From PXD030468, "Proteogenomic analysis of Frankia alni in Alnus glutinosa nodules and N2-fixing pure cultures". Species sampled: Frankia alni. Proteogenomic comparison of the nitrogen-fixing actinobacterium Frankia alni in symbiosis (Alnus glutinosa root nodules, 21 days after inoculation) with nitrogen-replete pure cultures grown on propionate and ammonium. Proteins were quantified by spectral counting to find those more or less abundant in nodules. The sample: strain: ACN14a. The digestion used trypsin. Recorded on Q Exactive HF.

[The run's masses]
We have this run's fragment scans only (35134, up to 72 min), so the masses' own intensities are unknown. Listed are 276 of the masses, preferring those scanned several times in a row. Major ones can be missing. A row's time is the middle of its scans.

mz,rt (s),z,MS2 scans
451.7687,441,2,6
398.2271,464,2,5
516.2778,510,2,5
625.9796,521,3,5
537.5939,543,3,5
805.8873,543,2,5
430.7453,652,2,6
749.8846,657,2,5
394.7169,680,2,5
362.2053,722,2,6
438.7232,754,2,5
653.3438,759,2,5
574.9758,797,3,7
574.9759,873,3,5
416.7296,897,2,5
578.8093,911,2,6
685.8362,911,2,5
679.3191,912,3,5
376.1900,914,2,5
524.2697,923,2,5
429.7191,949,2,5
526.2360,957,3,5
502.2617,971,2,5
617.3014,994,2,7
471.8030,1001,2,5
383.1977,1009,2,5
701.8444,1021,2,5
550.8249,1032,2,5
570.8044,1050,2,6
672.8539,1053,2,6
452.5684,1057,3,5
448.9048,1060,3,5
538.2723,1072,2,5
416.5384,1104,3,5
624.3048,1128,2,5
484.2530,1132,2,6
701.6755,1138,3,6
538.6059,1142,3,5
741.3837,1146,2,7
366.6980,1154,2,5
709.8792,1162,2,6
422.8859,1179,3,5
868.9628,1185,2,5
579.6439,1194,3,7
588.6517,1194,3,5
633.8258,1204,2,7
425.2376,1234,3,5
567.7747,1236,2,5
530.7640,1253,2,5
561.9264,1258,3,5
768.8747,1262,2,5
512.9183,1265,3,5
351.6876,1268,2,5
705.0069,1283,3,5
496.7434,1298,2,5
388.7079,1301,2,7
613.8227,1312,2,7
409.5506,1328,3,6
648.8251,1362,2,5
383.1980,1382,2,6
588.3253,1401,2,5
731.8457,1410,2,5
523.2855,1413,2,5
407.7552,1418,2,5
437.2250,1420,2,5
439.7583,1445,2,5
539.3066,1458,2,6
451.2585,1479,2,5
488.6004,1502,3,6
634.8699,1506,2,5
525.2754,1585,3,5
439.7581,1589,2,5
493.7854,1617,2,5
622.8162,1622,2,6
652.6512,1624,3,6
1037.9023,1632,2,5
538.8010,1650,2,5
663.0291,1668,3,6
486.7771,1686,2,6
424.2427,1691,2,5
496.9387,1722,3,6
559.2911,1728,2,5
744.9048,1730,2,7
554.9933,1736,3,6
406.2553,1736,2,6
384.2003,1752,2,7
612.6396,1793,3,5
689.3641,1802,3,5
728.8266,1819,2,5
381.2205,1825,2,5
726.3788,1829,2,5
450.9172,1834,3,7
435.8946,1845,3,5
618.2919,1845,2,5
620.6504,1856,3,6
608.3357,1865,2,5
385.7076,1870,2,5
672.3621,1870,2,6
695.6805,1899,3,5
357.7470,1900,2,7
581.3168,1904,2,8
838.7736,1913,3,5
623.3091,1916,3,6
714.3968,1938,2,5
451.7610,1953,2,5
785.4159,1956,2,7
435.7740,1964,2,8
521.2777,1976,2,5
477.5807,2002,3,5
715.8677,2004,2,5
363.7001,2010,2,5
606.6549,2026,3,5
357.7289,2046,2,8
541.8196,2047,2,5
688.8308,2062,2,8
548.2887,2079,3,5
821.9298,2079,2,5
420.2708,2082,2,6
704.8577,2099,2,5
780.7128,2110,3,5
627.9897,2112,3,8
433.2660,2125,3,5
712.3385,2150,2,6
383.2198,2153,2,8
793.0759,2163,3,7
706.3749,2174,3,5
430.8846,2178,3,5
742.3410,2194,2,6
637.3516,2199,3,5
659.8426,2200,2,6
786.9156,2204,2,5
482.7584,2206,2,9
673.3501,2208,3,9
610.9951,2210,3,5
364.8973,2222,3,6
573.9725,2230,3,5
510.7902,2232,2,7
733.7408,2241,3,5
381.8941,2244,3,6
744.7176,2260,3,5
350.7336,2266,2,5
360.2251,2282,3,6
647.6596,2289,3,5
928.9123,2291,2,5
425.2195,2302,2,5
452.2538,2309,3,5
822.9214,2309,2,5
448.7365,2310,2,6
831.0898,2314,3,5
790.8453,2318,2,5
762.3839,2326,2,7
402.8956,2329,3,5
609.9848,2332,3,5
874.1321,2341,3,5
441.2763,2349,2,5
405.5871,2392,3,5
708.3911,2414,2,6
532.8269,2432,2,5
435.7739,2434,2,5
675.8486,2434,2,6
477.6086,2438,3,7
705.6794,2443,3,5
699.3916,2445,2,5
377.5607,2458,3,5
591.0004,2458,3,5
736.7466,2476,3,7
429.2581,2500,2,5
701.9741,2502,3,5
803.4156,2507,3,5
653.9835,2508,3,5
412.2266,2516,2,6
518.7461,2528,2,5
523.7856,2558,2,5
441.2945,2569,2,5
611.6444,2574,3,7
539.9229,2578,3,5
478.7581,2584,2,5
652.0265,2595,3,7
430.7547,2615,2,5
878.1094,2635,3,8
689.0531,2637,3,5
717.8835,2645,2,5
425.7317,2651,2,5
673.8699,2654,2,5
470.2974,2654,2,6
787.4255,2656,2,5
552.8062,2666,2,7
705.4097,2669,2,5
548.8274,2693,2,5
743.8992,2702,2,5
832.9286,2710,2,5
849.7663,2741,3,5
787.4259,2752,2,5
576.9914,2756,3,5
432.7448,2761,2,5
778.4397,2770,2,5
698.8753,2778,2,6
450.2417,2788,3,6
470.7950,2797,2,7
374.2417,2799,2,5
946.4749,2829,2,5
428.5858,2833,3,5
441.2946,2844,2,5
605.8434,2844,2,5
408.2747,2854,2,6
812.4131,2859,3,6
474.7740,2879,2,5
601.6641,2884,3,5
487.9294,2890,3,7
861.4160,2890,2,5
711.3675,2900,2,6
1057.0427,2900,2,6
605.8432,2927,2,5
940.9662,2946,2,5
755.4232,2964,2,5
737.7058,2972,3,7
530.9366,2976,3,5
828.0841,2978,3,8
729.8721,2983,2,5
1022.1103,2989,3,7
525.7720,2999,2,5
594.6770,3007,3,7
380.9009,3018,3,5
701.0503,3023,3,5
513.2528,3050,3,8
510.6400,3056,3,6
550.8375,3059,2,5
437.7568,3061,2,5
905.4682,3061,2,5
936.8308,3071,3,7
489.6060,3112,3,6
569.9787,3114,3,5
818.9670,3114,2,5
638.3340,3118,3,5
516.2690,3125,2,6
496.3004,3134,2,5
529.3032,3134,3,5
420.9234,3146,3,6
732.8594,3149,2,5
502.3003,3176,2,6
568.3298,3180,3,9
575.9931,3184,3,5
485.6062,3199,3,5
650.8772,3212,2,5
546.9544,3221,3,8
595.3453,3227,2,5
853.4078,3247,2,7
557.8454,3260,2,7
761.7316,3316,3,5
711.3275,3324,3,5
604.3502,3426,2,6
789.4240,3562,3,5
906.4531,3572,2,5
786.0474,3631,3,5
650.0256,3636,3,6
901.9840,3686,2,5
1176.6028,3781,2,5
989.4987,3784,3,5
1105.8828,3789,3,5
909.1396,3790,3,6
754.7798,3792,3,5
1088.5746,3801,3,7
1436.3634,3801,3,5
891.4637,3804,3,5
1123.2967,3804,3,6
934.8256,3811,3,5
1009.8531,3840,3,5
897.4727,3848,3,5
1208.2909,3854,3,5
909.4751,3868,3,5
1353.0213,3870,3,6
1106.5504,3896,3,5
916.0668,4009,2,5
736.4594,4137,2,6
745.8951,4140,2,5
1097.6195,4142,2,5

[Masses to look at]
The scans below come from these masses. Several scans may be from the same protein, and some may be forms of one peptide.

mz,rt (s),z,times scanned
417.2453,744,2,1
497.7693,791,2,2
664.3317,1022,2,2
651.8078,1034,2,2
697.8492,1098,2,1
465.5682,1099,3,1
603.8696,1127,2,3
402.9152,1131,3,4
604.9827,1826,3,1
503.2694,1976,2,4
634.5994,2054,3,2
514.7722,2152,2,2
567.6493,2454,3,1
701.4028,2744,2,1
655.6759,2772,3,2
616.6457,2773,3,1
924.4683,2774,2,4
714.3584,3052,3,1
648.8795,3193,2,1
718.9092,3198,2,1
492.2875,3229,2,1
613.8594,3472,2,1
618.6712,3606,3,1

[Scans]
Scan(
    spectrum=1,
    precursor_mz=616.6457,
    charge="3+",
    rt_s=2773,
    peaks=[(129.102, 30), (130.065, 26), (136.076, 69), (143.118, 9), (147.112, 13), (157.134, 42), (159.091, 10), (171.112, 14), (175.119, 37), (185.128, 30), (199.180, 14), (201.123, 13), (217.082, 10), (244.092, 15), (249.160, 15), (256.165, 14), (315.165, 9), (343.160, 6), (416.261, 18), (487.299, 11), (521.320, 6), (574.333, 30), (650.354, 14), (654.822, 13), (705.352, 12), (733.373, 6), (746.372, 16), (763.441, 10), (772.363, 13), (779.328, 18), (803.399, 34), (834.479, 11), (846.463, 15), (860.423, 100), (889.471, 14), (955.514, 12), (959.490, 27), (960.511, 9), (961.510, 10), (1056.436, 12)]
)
Hits: {"AIAAGDGFSVVGGGDSAAAVR": "99%"}
Labelled peaks:
860.423  y10
157.134  a2
175.119  y1
803.399  y9
574.333  y6
185.128  b2
959.490  y11
416.261  y4
746.372  y8
244.092  int. AGD
256.165  b3
171.112  int. AV
772.363  b9-H2O
487.299  y5
143.118  int. AV-CO

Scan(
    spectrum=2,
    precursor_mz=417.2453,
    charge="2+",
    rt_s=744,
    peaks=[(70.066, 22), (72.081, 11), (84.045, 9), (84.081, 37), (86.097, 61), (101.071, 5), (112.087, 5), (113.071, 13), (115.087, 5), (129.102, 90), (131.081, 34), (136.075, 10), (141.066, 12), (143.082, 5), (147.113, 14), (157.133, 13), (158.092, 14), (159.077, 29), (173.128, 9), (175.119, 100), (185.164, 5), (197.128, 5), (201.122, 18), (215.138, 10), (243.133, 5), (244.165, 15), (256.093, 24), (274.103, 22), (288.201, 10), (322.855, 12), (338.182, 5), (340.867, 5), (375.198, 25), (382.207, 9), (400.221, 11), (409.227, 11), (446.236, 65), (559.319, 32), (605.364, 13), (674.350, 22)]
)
Hits: no reliable match
Part of the spectrum fits: ASDLAAER [z=2] - b2 159.077, y1 175.119, b3 274.103, y3 375.198, y4 446.236, y5 559.319, y6 674.350

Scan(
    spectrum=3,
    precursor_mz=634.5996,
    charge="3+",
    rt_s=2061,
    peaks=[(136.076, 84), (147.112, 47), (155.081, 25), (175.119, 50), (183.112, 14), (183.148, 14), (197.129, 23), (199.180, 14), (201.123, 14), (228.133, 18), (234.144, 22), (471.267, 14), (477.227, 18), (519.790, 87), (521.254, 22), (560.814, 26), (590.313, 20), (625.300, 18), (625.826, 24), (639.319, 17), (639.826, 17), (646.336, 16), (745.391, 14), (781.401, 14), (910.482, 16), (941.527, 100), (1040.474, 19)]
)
Hits: no reliable match

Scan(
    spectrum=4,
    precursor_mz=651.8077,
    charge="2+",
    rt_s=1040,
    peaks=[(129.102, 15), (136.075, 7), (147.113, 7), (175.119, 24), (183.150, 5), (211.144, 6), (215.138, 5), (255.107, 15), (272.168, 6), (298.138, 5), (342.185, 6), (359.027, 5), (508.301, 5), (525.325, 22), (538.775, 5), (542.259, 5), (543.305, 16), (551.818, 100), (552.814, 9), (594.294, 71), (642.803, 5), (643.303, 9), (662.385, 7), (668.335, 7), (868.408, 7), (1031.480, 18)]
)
Hits: no confident match

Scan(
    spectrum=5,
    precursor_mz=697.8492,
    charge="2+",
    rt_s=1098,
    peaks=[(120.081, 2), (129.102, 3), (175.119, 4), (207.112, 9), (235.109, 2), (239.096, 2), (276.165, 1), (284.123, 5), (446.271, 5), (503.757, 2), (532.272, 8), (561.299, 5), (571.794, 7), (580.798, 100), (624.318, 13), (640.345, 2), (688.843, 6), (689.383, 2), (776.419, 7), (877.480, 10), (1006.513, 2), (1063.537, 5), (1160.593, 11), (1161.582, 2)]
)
Hits: {"FSPGETSKDAVTR": "99%"}
Labelled peaks:
580.798  y11 2+
624.318  y12 2+
1160.593  y11
877.480  y8
207.112  a2
532.272  y10 2+
571.794  y11-H2O 2+
776.419  y7
688.843  precursor-H2O 2+
284.123  int. PGE
1063.537  y10
446.271  y4
561.299  y5
175.119  y1
689.383  y6
503.757  y9 2+
235.109  b2
120.081  imm F
1006.513  y9
276.165  y2

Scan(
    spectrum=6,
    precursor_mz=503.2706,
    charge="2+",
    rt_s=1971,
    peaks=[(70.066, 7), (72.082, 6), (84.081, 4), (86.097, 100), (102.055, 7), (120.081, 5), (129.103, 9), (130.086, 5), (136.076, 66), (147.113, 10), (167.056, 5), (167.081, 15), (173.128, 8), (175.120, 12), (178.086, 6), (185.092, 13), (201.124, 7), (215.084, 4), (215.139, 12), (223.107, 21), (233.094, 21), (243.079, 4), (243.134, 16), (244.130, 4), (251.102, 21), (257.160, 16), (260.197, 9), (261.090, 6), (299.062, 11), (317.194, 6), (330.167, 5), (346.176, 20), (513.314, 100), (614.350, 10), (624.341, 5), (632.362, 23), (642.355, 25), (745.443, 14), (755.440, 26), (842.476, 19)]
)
Hits: {"YSLEPVAAR": "99%"}
Labelled peaks:
86.097  imm L/I
513.314  y5
136.076  imm Y
755.440  y7
642.355  y6
251.102  b2
233.094  b2-H2O
223.107  a2
346.176  b3-H2O
842.476  y8
243.134  int. LE
257.160  y5 2+
175.120  y1
215.139  int. LE-CO
173.128  int. SL-CO
201.124  int. SL
70.066  imm P
102.055  imm E
317.194  y3
72.082  imm V
330.167  int. SLE
624.341  y6-H2O

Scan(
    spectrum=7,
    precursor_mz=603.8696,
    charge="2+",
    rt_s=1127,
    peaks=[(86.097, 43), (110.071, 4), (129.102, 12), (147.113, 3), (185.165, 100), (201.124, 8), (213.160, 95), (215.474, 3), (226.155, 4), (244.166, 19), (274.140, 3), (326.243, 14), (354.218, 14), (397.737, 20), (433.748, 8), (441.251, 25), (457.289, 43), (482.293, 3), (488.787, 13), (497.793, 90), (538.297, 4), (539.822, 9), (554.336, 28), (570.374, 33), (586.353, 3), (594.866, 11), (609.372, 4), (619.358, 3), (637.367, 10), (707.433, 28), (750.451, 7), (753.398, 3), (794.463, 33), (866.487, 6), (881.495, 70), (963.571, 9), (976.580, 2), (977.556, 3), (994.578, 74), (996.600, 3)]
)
Hits: {"VIVTSHLGRPK": "99%"}
Labelled peaks:
185.165  a2
213.160  b2
497.793  y9 2+
994.578  y9
86.097  imm L/I
457.289  y4
570.374  y5
794.463  y7
554.336  y10 2+
707.433  y6
397.737  y7 2+
244.166  y2
354.218  y6 2+
488.787  y9-H2O 2+
129.102  y1-H2O
594.866  precursor-H2O 2+
637.367  b6
963.571  b9
201.124  int. VT
750.451  b7
609.372  a6
110.071  imm H
226.155  y2-H2O
482.293  b9 2+
977.556  y9-NH3
147.113  y1
619.358  b6-H2O

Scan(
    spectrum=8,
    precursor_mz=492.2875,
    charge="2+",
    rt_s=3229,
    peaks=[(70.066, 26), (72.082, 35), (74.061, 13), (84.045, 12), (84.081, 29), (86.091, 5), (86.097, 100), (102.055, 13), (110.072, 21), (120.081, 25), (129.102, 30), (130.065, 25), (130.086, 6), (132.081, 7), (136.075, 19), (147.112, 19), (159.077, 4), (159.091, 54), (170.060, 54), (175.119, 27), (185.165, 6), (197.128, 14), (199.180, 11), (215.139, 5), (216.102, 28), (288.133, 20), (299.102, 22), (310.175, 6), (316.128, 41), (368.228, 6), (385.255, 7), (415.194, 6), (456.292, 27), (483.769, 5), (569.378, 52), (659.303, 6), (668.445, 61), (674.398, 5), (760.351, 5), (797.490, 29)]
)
Hits: {"WEVLAPLR": "99%"}
Labelled peaks:
86.097  imm L/I
668.445  y6
159.091  imm W
569.378  y5
316.128  b2
72.082  imm V
797.490  y7
175.119  y1
456.292  y4
70.066  imm P
288.133  a2
102.055  imm E
84.045  imm E-H2O
385.255  y3
368.228  y3-NH3
415.194  b3
483.769  precursor-NH3 2+

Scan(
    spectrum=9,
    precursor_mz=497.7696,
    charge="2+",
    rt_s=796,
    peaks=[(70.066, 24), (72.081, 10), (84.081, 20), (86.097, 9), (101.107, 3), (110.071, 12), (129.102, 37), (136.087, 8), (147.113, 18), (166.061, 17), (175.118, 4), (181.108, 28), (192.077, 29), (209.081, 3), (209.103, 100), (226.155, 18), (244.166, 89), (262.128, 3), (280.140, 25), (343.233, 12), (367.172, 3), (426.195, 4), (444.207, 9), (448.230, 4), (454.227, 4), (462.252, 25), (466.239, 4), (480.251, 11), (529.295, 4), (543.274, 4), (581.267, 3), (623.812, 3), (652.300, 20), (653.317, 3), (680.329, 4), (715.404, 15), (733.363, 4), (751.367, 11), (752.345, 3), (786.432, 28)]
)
Hits: {"AHASVADVPK": "99%"}
Labelled peaks:
209.103  b2
244.166  y2
129.102  y1-H2O
786.432  y8
181.108  a2
462.252  y9 2+
280.140  b3
70.066  imm P
84.081  imm K-NH3
652.300  b7
226.155  y2-H2O
147.113  y1
715.404  y7
110.071  imm H
343.233  y3
751.367  b8
72.081  imm V
448.230  b5-H2O
529.295  y5
733.363  b8-H2O
466.239  b5
262.128  b3-H2O
367.172  b4
101.107  imm K

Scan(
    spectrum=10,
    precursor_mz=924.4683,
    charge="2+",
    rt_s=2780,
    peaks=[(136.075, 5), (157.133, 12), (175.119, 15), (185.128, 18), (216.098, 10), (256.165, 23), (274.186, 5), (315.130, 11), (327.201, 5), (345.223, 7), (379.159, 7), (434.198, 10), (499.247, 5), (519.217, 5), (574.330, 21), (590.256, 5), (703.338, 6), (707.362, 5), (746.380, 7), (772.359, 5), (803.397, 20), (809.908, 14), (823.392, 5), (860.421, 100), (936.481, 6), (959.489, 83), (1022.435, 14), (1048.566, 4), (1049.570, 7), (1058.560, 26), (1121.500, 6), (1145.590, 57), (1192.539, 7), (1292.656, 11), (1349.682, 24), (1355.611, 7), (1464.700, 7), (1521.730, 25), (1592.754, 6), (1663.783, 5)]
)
Same neutral mass as scan 1, at another charge and at about the same time. Recurring here: that scan's b2, b3, y1, y6, y8, y9, y10 and y11.
Hits: {"AIAAGDGFSVVGGGDSAAAVR": "99%"}
Labelled peaks:
860.421  y10
959.489  y11
1145.590  y13
1058.560  y12
1521.730  y17
1349.682  y15
256.165  b3
574.330  y6
803.397  y9
185.128  b2
175.119  y1
157.133  a2
1292.656  y14
315.130  int. AAGD
1464.700  y16
746.380  y8
345.223  y3
1592.754  y18
703.338  b8
1663.783  y19
327.201  b4
499.247  b6
274.186  y2
772.359  b9-H2O
823.392  y19-H2O 2+

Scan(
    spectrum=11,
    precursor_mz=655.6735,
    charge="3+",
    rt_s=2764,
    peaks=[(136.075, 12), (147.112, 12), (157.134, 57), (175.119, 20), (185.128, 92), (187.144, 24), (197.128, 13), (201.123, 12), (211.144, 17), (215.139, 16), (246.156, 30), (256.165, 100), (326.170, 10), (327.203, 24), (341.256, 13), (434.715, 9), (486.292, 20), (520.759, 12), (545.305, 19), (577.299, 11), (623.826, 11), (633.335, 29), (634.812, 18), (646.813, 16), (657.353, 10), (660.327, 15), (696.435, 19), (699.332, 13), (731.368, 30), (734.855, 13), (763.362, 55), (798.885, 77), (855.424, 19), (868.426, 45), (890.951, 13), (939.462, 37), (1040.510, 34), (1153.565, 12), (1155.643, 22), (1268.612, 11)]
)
Hits: {"LAALAGAEDLTAHADAVEAR": "99%"}
Labelled peaks:
256.165  b3
185.128  b2
798.885  y16 2+
157.134  a2
763.362  y15 2+
868.426  y8
939.462  y9
1040.510  y10
246.156  y2
731.368  y7
187.144  int. LT-CO
327.203  int. AALA
175.119  y1
545.305  y5
855.424  y17 2+
634.812  y12 2+
215.139  int. LT
660.327  y6
699.332  y13 2+
734.855  y14 2+
890.951  y18 2+
197.128  int. LT-H2O
520.759  y10 2+
1268.612  y12
577.299  y11 2+
434.715  y8 2+

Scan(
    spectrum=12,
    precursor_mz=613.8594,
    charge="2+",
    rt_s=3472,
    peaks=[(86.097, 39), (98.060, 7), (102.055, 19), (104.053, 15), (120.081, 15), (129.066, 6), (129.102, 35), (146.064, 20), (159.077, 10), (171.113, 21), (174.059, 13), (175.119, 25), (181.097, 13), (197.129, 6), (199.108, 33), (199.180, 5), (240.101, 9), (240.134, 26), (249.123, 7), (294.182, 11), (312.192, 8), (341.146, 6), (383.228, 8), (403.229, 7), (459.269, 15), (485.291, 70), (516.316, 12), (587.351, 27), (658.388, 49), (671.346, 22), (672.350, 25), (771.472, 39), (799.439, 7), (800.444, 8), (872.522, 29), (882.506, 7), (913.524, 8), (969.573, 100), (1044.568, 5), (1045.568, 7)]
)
Hits: {"ASVPTIAALLDR": "99%"}
Labelled peaks:
969.573  y9
485.291  y9 2+
658.388  y6
771.472  y7
86.097  imm L/I
199.108  int. PT
872.522  y8
587.351  y5
240.134  b3-H2O
175.119  y1
171.113  int. PT-CO
181.097  int. PT-H2O
516.316  y4
294.182  int. PTI-H2O
159.077  b2
312.192  int. PTI
383.228  int. PTIA
403.229  y3
197.129  int. VP

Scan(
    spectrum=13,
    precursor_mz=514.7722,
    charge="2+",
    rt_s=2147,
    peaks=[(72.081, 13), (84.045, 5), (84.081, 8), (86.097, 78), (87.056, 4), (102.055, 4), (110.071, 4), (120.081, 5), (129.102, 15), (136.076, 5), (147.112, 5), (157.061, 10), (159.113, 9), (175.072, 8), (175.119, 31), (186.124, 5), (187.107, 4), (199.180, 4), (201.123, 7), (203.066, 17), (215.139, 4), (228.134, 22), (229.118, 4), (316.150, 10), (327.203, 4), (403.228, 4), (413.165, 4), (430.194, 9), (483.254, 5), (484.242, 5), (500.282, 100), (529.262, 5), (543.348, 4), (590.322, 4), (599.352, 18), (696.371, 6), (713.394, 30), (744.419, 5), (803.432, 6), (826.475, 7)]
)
Hits: {"SDLNVPLDR": "99%"}
Labelled peaks:
500.282  y4
86.097  imm L/I
175.119  y1
713.394  y6
228.134  int. LN
599.352  y5
203.066  b2
72.081  imm V
316.150  b3
430.194  b4
175.072  a2
201.123  int. DL-CO
826.475  y7
696.371  y6-NH3
529.262  b5
483.254  y4-NH3
87.056  imm N
229.118  int. DL
403.228  y3
327.203  int. LNV
413.165  b4-NH3

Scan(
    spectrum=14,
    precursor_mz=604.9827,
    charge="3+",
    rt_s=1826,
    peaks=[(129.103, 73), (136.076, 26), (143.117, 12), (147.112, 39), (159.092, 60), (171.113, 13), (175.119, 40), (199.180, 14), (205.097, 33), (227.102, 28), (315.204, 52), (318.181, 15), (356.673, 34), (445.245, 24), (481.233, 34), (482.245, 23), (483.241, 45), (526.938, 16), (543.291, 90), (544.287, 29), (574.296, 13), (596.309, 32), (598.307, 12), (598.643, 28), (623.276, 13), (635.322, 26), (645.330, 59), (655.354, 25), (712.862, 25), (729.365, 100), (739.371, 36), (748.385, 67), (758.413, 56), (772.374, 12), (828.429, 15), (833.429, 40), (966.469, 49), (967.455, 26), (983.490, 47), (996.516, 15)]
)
Hits: {"FGLADGKQHTLAEVGNR": "99%"}
Labelled peaks:
748.385  y14 2+
645.330  y6
758.413  y7
175.119  y1
833.429  y16 2+
739.371  y14-H2O 2+
205.097  b2
712.862  y13 2+
655.354  y12 2+
445.245  y4
996.516  y9
318.181  b3
574.296  y5

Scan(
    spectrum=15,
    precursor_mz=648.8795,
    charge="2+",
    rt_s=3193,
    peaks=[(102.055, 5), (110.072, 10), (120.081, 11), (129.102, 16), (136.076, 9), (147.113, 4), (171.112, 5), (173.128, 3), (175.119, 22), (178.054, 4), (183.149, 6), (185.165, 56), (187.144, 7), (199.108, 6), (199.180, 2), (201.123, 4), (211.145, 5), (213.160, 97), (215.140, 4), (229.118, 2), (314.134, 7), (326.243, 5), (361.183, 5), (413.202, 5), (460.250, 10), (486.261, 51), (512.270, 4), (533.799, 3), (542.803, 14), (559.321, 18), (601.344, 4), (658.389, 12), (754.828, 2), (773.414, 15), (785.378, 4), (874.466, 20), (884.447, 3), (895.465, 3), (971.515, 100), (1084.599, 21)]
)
Hits: {"IVLPTDVVVADR": "99%"}
Labelled peaks:
971.515  y9
213.160  b2
185.165  a2
486.261  y9 2+
175.119  y1
1084.599  y10
874.466  y8
559.321  y5
773.414  y7
542.803  y10 2+
658.389  y6
460.250  y4
314.134  int. PTD
199.108  int. PT
183.149  int. LP-CO
326.243  b3
211.145  int. LP
171.112  int. VA
413.202  int. PTDV
361.183  y3
512.270  int. PTDVV
533.799  y10-H2O 2+

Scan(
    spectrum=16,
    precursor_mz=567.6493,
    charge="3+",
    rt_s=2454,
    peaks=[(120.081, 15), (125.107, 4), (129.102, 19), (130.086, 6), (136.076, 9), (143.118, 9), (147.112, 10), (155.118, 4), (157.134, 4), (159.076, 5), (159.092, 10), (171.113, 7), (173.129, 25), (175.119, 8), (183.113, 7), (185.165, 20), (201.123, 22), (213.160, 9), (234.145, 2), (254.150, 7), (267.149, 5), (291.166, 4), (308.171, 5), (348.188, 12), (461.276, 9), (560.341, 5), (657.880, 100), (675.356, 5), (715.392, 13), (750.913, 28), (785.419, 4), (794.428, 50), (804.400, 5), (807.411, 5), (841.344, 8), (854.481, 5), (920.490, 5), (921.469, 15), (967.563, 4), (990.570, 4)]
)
Hits: {"LSADPARPYAVVLGGSK": "99%"}
Labelled peaks:
657.880  y13 2+
794.428  y16 2+
750.913  y15 2+
173.129  a2
201.123  b2
185.165  int. VL-CO
129.102  y1-H2O
715.392  y14 2+
348.188  y4
147.112  y1
136.076  imm Y
213.160  int. VL
461.276  y5
143.118  int. AV-CO
183.113  b2-H2O
171.113  int. AV
254.150  b3-H2O
130.086  y1-NH3
159.076  int. SA
560.341  y6
291.166  y3
785.419  y16-H2O 2+
990.570  y10
234.145  y2

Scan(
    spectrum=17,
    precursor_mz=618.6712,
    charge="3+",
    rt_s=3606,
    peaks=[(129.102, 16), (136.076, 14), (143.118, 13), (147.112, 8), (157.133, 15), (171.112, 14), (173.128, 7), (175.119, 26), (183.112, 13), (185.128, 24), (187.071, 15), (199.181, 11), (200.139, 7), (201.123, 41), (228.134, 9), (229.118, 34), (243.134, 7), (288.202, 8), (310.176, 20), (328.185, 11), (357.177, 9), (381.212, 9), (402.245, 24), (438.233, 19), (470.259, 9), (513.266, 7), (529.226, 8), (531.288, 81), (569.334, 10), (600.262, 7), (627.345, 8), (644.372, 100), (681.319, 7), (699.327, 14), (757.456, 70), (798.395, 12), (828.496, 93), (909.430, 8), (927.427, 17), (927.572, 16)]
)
Hits: {"EVVAGLGDGEVALLENLR": "99%"}
Labelled peaks:
644.372  y5
828.496  y7
531.288  y4
757.456  y6
201.123  a2
229.118  b2
175.119  y1
185.128  int. AL
402.245  y3
310.176  b3-H2O
438.233  b5-H2O
927.427  b10
927.572  y8
157.133  int. AL-CO
187.071  int. GE
171.112  int. VA
143.118  int. VA-CO
798.395  b9
328.185  b3
569.334  b6
381.212  b4-H2O
357.177  int. LEN
228.134  int. NL
470.259  int. LLEN
288.202  y2
909.430  b10-H2O
627.345  y5-NH3
200.139  int. NL-CO
243.134  int. LE

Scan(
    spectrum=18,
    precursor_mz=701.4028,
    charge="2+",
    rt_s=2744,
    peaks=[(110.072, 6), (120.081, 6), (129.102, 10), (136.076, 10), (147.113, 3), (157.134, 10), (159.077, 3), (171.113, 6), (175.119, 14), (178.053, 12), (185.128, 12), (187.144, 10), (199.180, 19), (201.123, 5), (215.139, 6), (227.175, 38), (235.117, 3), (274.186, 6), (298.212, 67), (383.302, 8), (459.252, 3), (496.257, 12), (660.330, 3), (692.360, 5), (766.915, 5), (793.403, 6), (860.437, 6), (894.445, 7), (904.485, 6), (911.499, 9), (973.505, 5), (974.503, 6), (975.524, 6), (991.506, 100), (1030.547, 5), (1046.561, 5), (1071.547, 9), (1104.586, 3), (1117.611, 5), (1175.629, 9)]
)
Hits: {"LLALPTTTTSEVR": "99%"}
Labelled peaks:
991.506  y9
298.212  b3
227.175  b2
199.180  a2
175.119  y1
185.128  int. LA
496.257  y9 2+
157.134  int. LA-CO
1175.629  y11
894.445  y8
793.403  y7
974.503  y9-H2O M+1
274.186  y2
692.360  y6
973.505  y9-H2O
1104.586  y10

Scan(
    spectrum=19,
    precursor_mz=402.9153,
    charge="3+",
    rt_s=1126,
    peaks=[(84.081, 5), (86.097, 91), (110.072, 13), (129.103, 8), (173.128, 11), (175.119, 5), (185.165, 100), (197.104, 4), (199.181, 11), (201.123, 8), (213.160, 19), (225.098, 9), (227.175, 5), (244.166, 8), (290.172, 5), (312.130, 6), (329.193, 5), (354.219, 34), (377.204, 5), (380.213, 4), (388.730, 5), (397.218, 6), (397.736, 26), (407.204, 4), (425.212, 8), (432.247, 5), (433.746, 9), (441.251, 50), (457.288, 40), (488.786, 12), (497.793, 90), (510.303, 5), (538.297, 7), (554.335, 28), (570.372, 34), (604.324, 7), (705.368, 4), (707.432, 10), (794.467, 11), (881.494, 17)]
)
Same neutral mass as scan 7, in a different charge state and at about the same time. Recurring here: that scan's y4, y5, y6, y6 2+, y7, y7 2+, y9 2+ and y10 2+.
Hits: {"VIVTSHLGRPK": "99%"}
Labelled peaks:
185.165  a2
86.097  imm L/I
497.793  y9 2+
457.288  y4
354.219  y6 2+
570.372  y5
554.335  y10 2+
397.736  y7 2+
213.160  b2
110.072  imm H
488.786  y9-H2O 2+
794.467  y7
173.128  int. VT-CO
707.432  y6
225.098  int. SH
425.212  int. VTSH
244.166  y2
201.123  int. VT
129.103  y1-H2O
84.081  imm K-NH3
388.730  y7-H2O 2+
197.104  int. SH-CO

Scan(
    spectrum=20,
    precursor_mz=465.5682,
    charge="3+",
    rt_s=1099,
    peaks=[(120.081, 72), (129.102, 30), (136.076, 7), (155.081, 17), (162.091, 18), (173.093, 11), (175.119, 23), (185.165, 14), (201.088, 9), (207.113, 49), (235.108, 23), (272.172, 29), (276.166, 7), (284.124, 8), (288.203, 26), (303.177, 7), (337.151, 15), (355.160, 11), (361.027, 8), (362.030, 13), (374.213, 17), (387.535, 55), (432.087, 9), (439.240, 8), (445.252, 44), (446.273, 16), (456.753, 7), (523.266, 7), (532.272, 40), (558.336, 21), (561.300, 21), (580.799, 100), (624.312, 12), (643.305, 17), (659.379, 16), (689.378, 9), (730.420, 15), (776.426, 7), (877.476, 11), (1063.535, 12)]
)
Same neutral mass as scan 5, in a different charge state and at about the same time. Shared peaks include that scan's y4, y5, y7, y8, y10, y10 2+, y11 2+ and y12 2+.
Hits: {"FSPGETSKDAVTR": "99%"}
Labelled peaks:
580.799  y11 2+
120.081  imm F
387.535  y11 3+
207.113  a2
532.272  y10 2+
175.119  y1
235.108  b2
561.300  y5
155.081  int. PG
446.273  y4
624.312  y12 2+
1063.535  y10
877.476  y8
439.240  y8 2+
284.124  int. PGE
776.426  y7
276.166  y2
523.266  y10-H2O 2+

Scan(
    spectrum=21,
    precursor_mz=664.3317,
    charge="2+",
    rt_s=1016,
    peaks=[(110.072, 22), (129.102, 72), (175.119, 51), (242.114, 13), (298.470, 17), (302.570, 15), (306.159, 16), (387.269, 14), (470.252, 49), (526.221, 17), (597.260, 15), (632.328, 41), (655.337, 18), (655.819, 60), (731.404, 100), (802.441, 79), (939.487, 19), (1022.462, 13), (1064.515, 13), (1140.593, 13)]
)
Hits: {"STAEHAGTADLVR": "90%"}
Labelled peaks:
731.404  y7
802.441  y8
655.819  precursor-NH3 2+
175.119  y1
470.252  y9 2+
110.072  imm H
939.487  y9
655.337  precursor-H2O 2+
526.221  b5
597.260  b6
387.269  y3
242.114  b3-H2O

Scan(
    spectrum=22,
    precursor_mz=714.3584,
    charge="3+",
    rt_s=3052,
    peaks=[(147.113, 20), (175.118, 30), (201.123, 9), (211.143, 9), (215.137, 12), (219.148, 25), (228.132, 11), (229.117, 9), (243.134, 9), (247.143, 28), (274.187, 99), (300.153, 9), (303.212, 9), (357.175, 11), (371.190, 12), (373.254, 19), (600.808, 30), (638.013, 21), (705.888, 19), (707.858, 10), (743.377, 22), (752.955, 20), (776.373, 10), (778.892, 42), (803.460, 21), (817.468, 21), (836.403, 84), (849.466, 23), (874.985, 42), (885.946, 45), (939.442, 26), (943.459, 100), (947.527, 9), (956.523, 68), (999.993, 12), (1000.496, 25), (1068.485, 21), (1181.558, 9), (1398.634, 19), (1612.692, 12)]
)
Hits: {"AAIDVDAAVDAVRPVC[Carbamidomethyl]EDVR": "99%"}
Labelled peaks:
943.459  y17 2+
274.187  y2
836.403  y15 2+
885.946  y16 2+
778.892  y14 2+
175.118  y1
600.808  y10 2+
1000.496  y18 2+ M+1
743.377  y13 2+
371.190  b4
999.993  y18 2+
357.175  int. VDAA
707.858  y12 2+
229.117  int. ID
201.123  int. ID-CO
300.153  int. AID

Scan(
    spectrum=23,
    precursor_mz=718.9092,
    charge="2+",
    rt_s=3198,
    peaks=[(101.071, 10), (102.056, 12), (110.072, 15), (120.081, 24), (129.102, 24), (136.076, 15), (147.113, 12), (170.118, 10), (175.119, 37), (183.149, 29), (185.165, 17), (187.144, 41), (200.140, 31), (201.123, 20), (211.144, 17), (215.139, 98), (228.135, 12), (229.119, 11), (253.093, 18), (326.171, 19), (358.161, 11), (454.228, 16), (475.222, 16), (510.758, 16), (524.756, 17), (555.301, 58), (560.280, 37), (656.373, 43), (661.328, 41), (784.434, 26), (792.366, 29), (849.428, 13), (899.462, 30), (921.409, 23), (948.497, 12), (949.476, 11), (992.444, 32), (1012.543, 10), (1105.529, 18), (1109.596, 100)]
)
Hits: {"TLIPLDQPAELAR": "99%"}
Labelled peaks:
1109.596  y10
215.139  b2
555.301  y10 2+
656.373  y6
187.144  a2
175.119  y1
899.462  y8
183.149  int. IP-CO
784.434  y7
201.123  int. LD-CO
326.171  int. PLD
211.144  int. IP
454.228  int. PLDQ
102.056  imm E
229.119  int. LD
1012.543  y9
101.071  imm Q

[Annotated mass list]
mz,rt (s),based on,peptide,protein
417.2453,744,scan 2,not assigned,-
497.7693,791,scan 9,AHASVADVPK,pgk
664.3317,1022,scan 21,STAEHAGTADLVR,sigA
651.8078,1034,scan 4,not assigned,-
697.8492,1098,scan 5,FSPGETSKDAVTR,pgk
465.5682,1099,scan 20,FSPGETSKDAVTR,pgk
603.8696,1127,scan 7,VIVTSHLGRPK,pgk
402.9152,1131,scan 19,VIVTSHLGRPK,pgk
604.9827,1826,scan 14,FGLADGKQHTLAEVGNR,sigA
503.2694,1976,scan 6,YSLEPVAAR,pgk
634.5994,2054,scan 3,not assigned,-
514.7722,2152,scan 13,SDLNVPLDR,pgk
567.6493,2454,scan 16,LSADPARPYAVVLGGSK,pgk
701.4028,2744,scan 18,LLALPTTTTSEVR,Uncharacterized protein (Q0RS44)
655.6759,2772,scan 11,LAALAGAEDLTAHADAVEAR,hisD
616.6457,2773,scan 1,AIAAGDGFSVVGGGDSAAAVR,pgk
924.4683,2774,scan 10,AIAAGDGFSVVGGGDSAAAVR,pgk
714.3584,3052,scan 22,AAIDVDAAVDAVRPVC[Carbamidomethyl]EDVR,hisD
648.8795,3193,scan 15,IVLPTDVVVADR,pgk
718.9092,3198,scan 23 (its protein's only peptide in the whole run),TLIPLDQPAELAR,Oxidoreductase (Q0RMZ5) (rests on one peptide)
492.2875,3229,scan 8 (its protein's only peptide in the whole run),WEVLAPLR,3'-5' exoribonuclease (Q0RFL7) (rests on one peptide)
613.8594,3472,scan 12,ASVPTIAALLDR,pgk
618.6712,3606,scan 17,EVVAGLGDGEVALLENLR,pgk

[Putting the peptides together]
- Scans 1, 5, 6, 7, 9, 10, 12, 13, 15, 16, 17, 19 and 20: 10 peptides of Phosphoglycerate kinase (pgk, Q0RH06). These scans cover residues 18-26, 41-52, 56-66, 73-81, 107-137, 162-171, 191-207, 267-278 and 344-364 of its 400 residues.
- Scans 11 and 22: 2 peptides of Histidinol dehydrogenase (hisD, Q0RFU6). These scans cover residues 24-43 and 410-429 of its 431 residues.
- Scans 14 and 21: 2 peptides of RNA polymerase sigma factor SigA (sigA, Q8GGT8). These scans cover residues 78-90 and 336-352 of its 385 residues.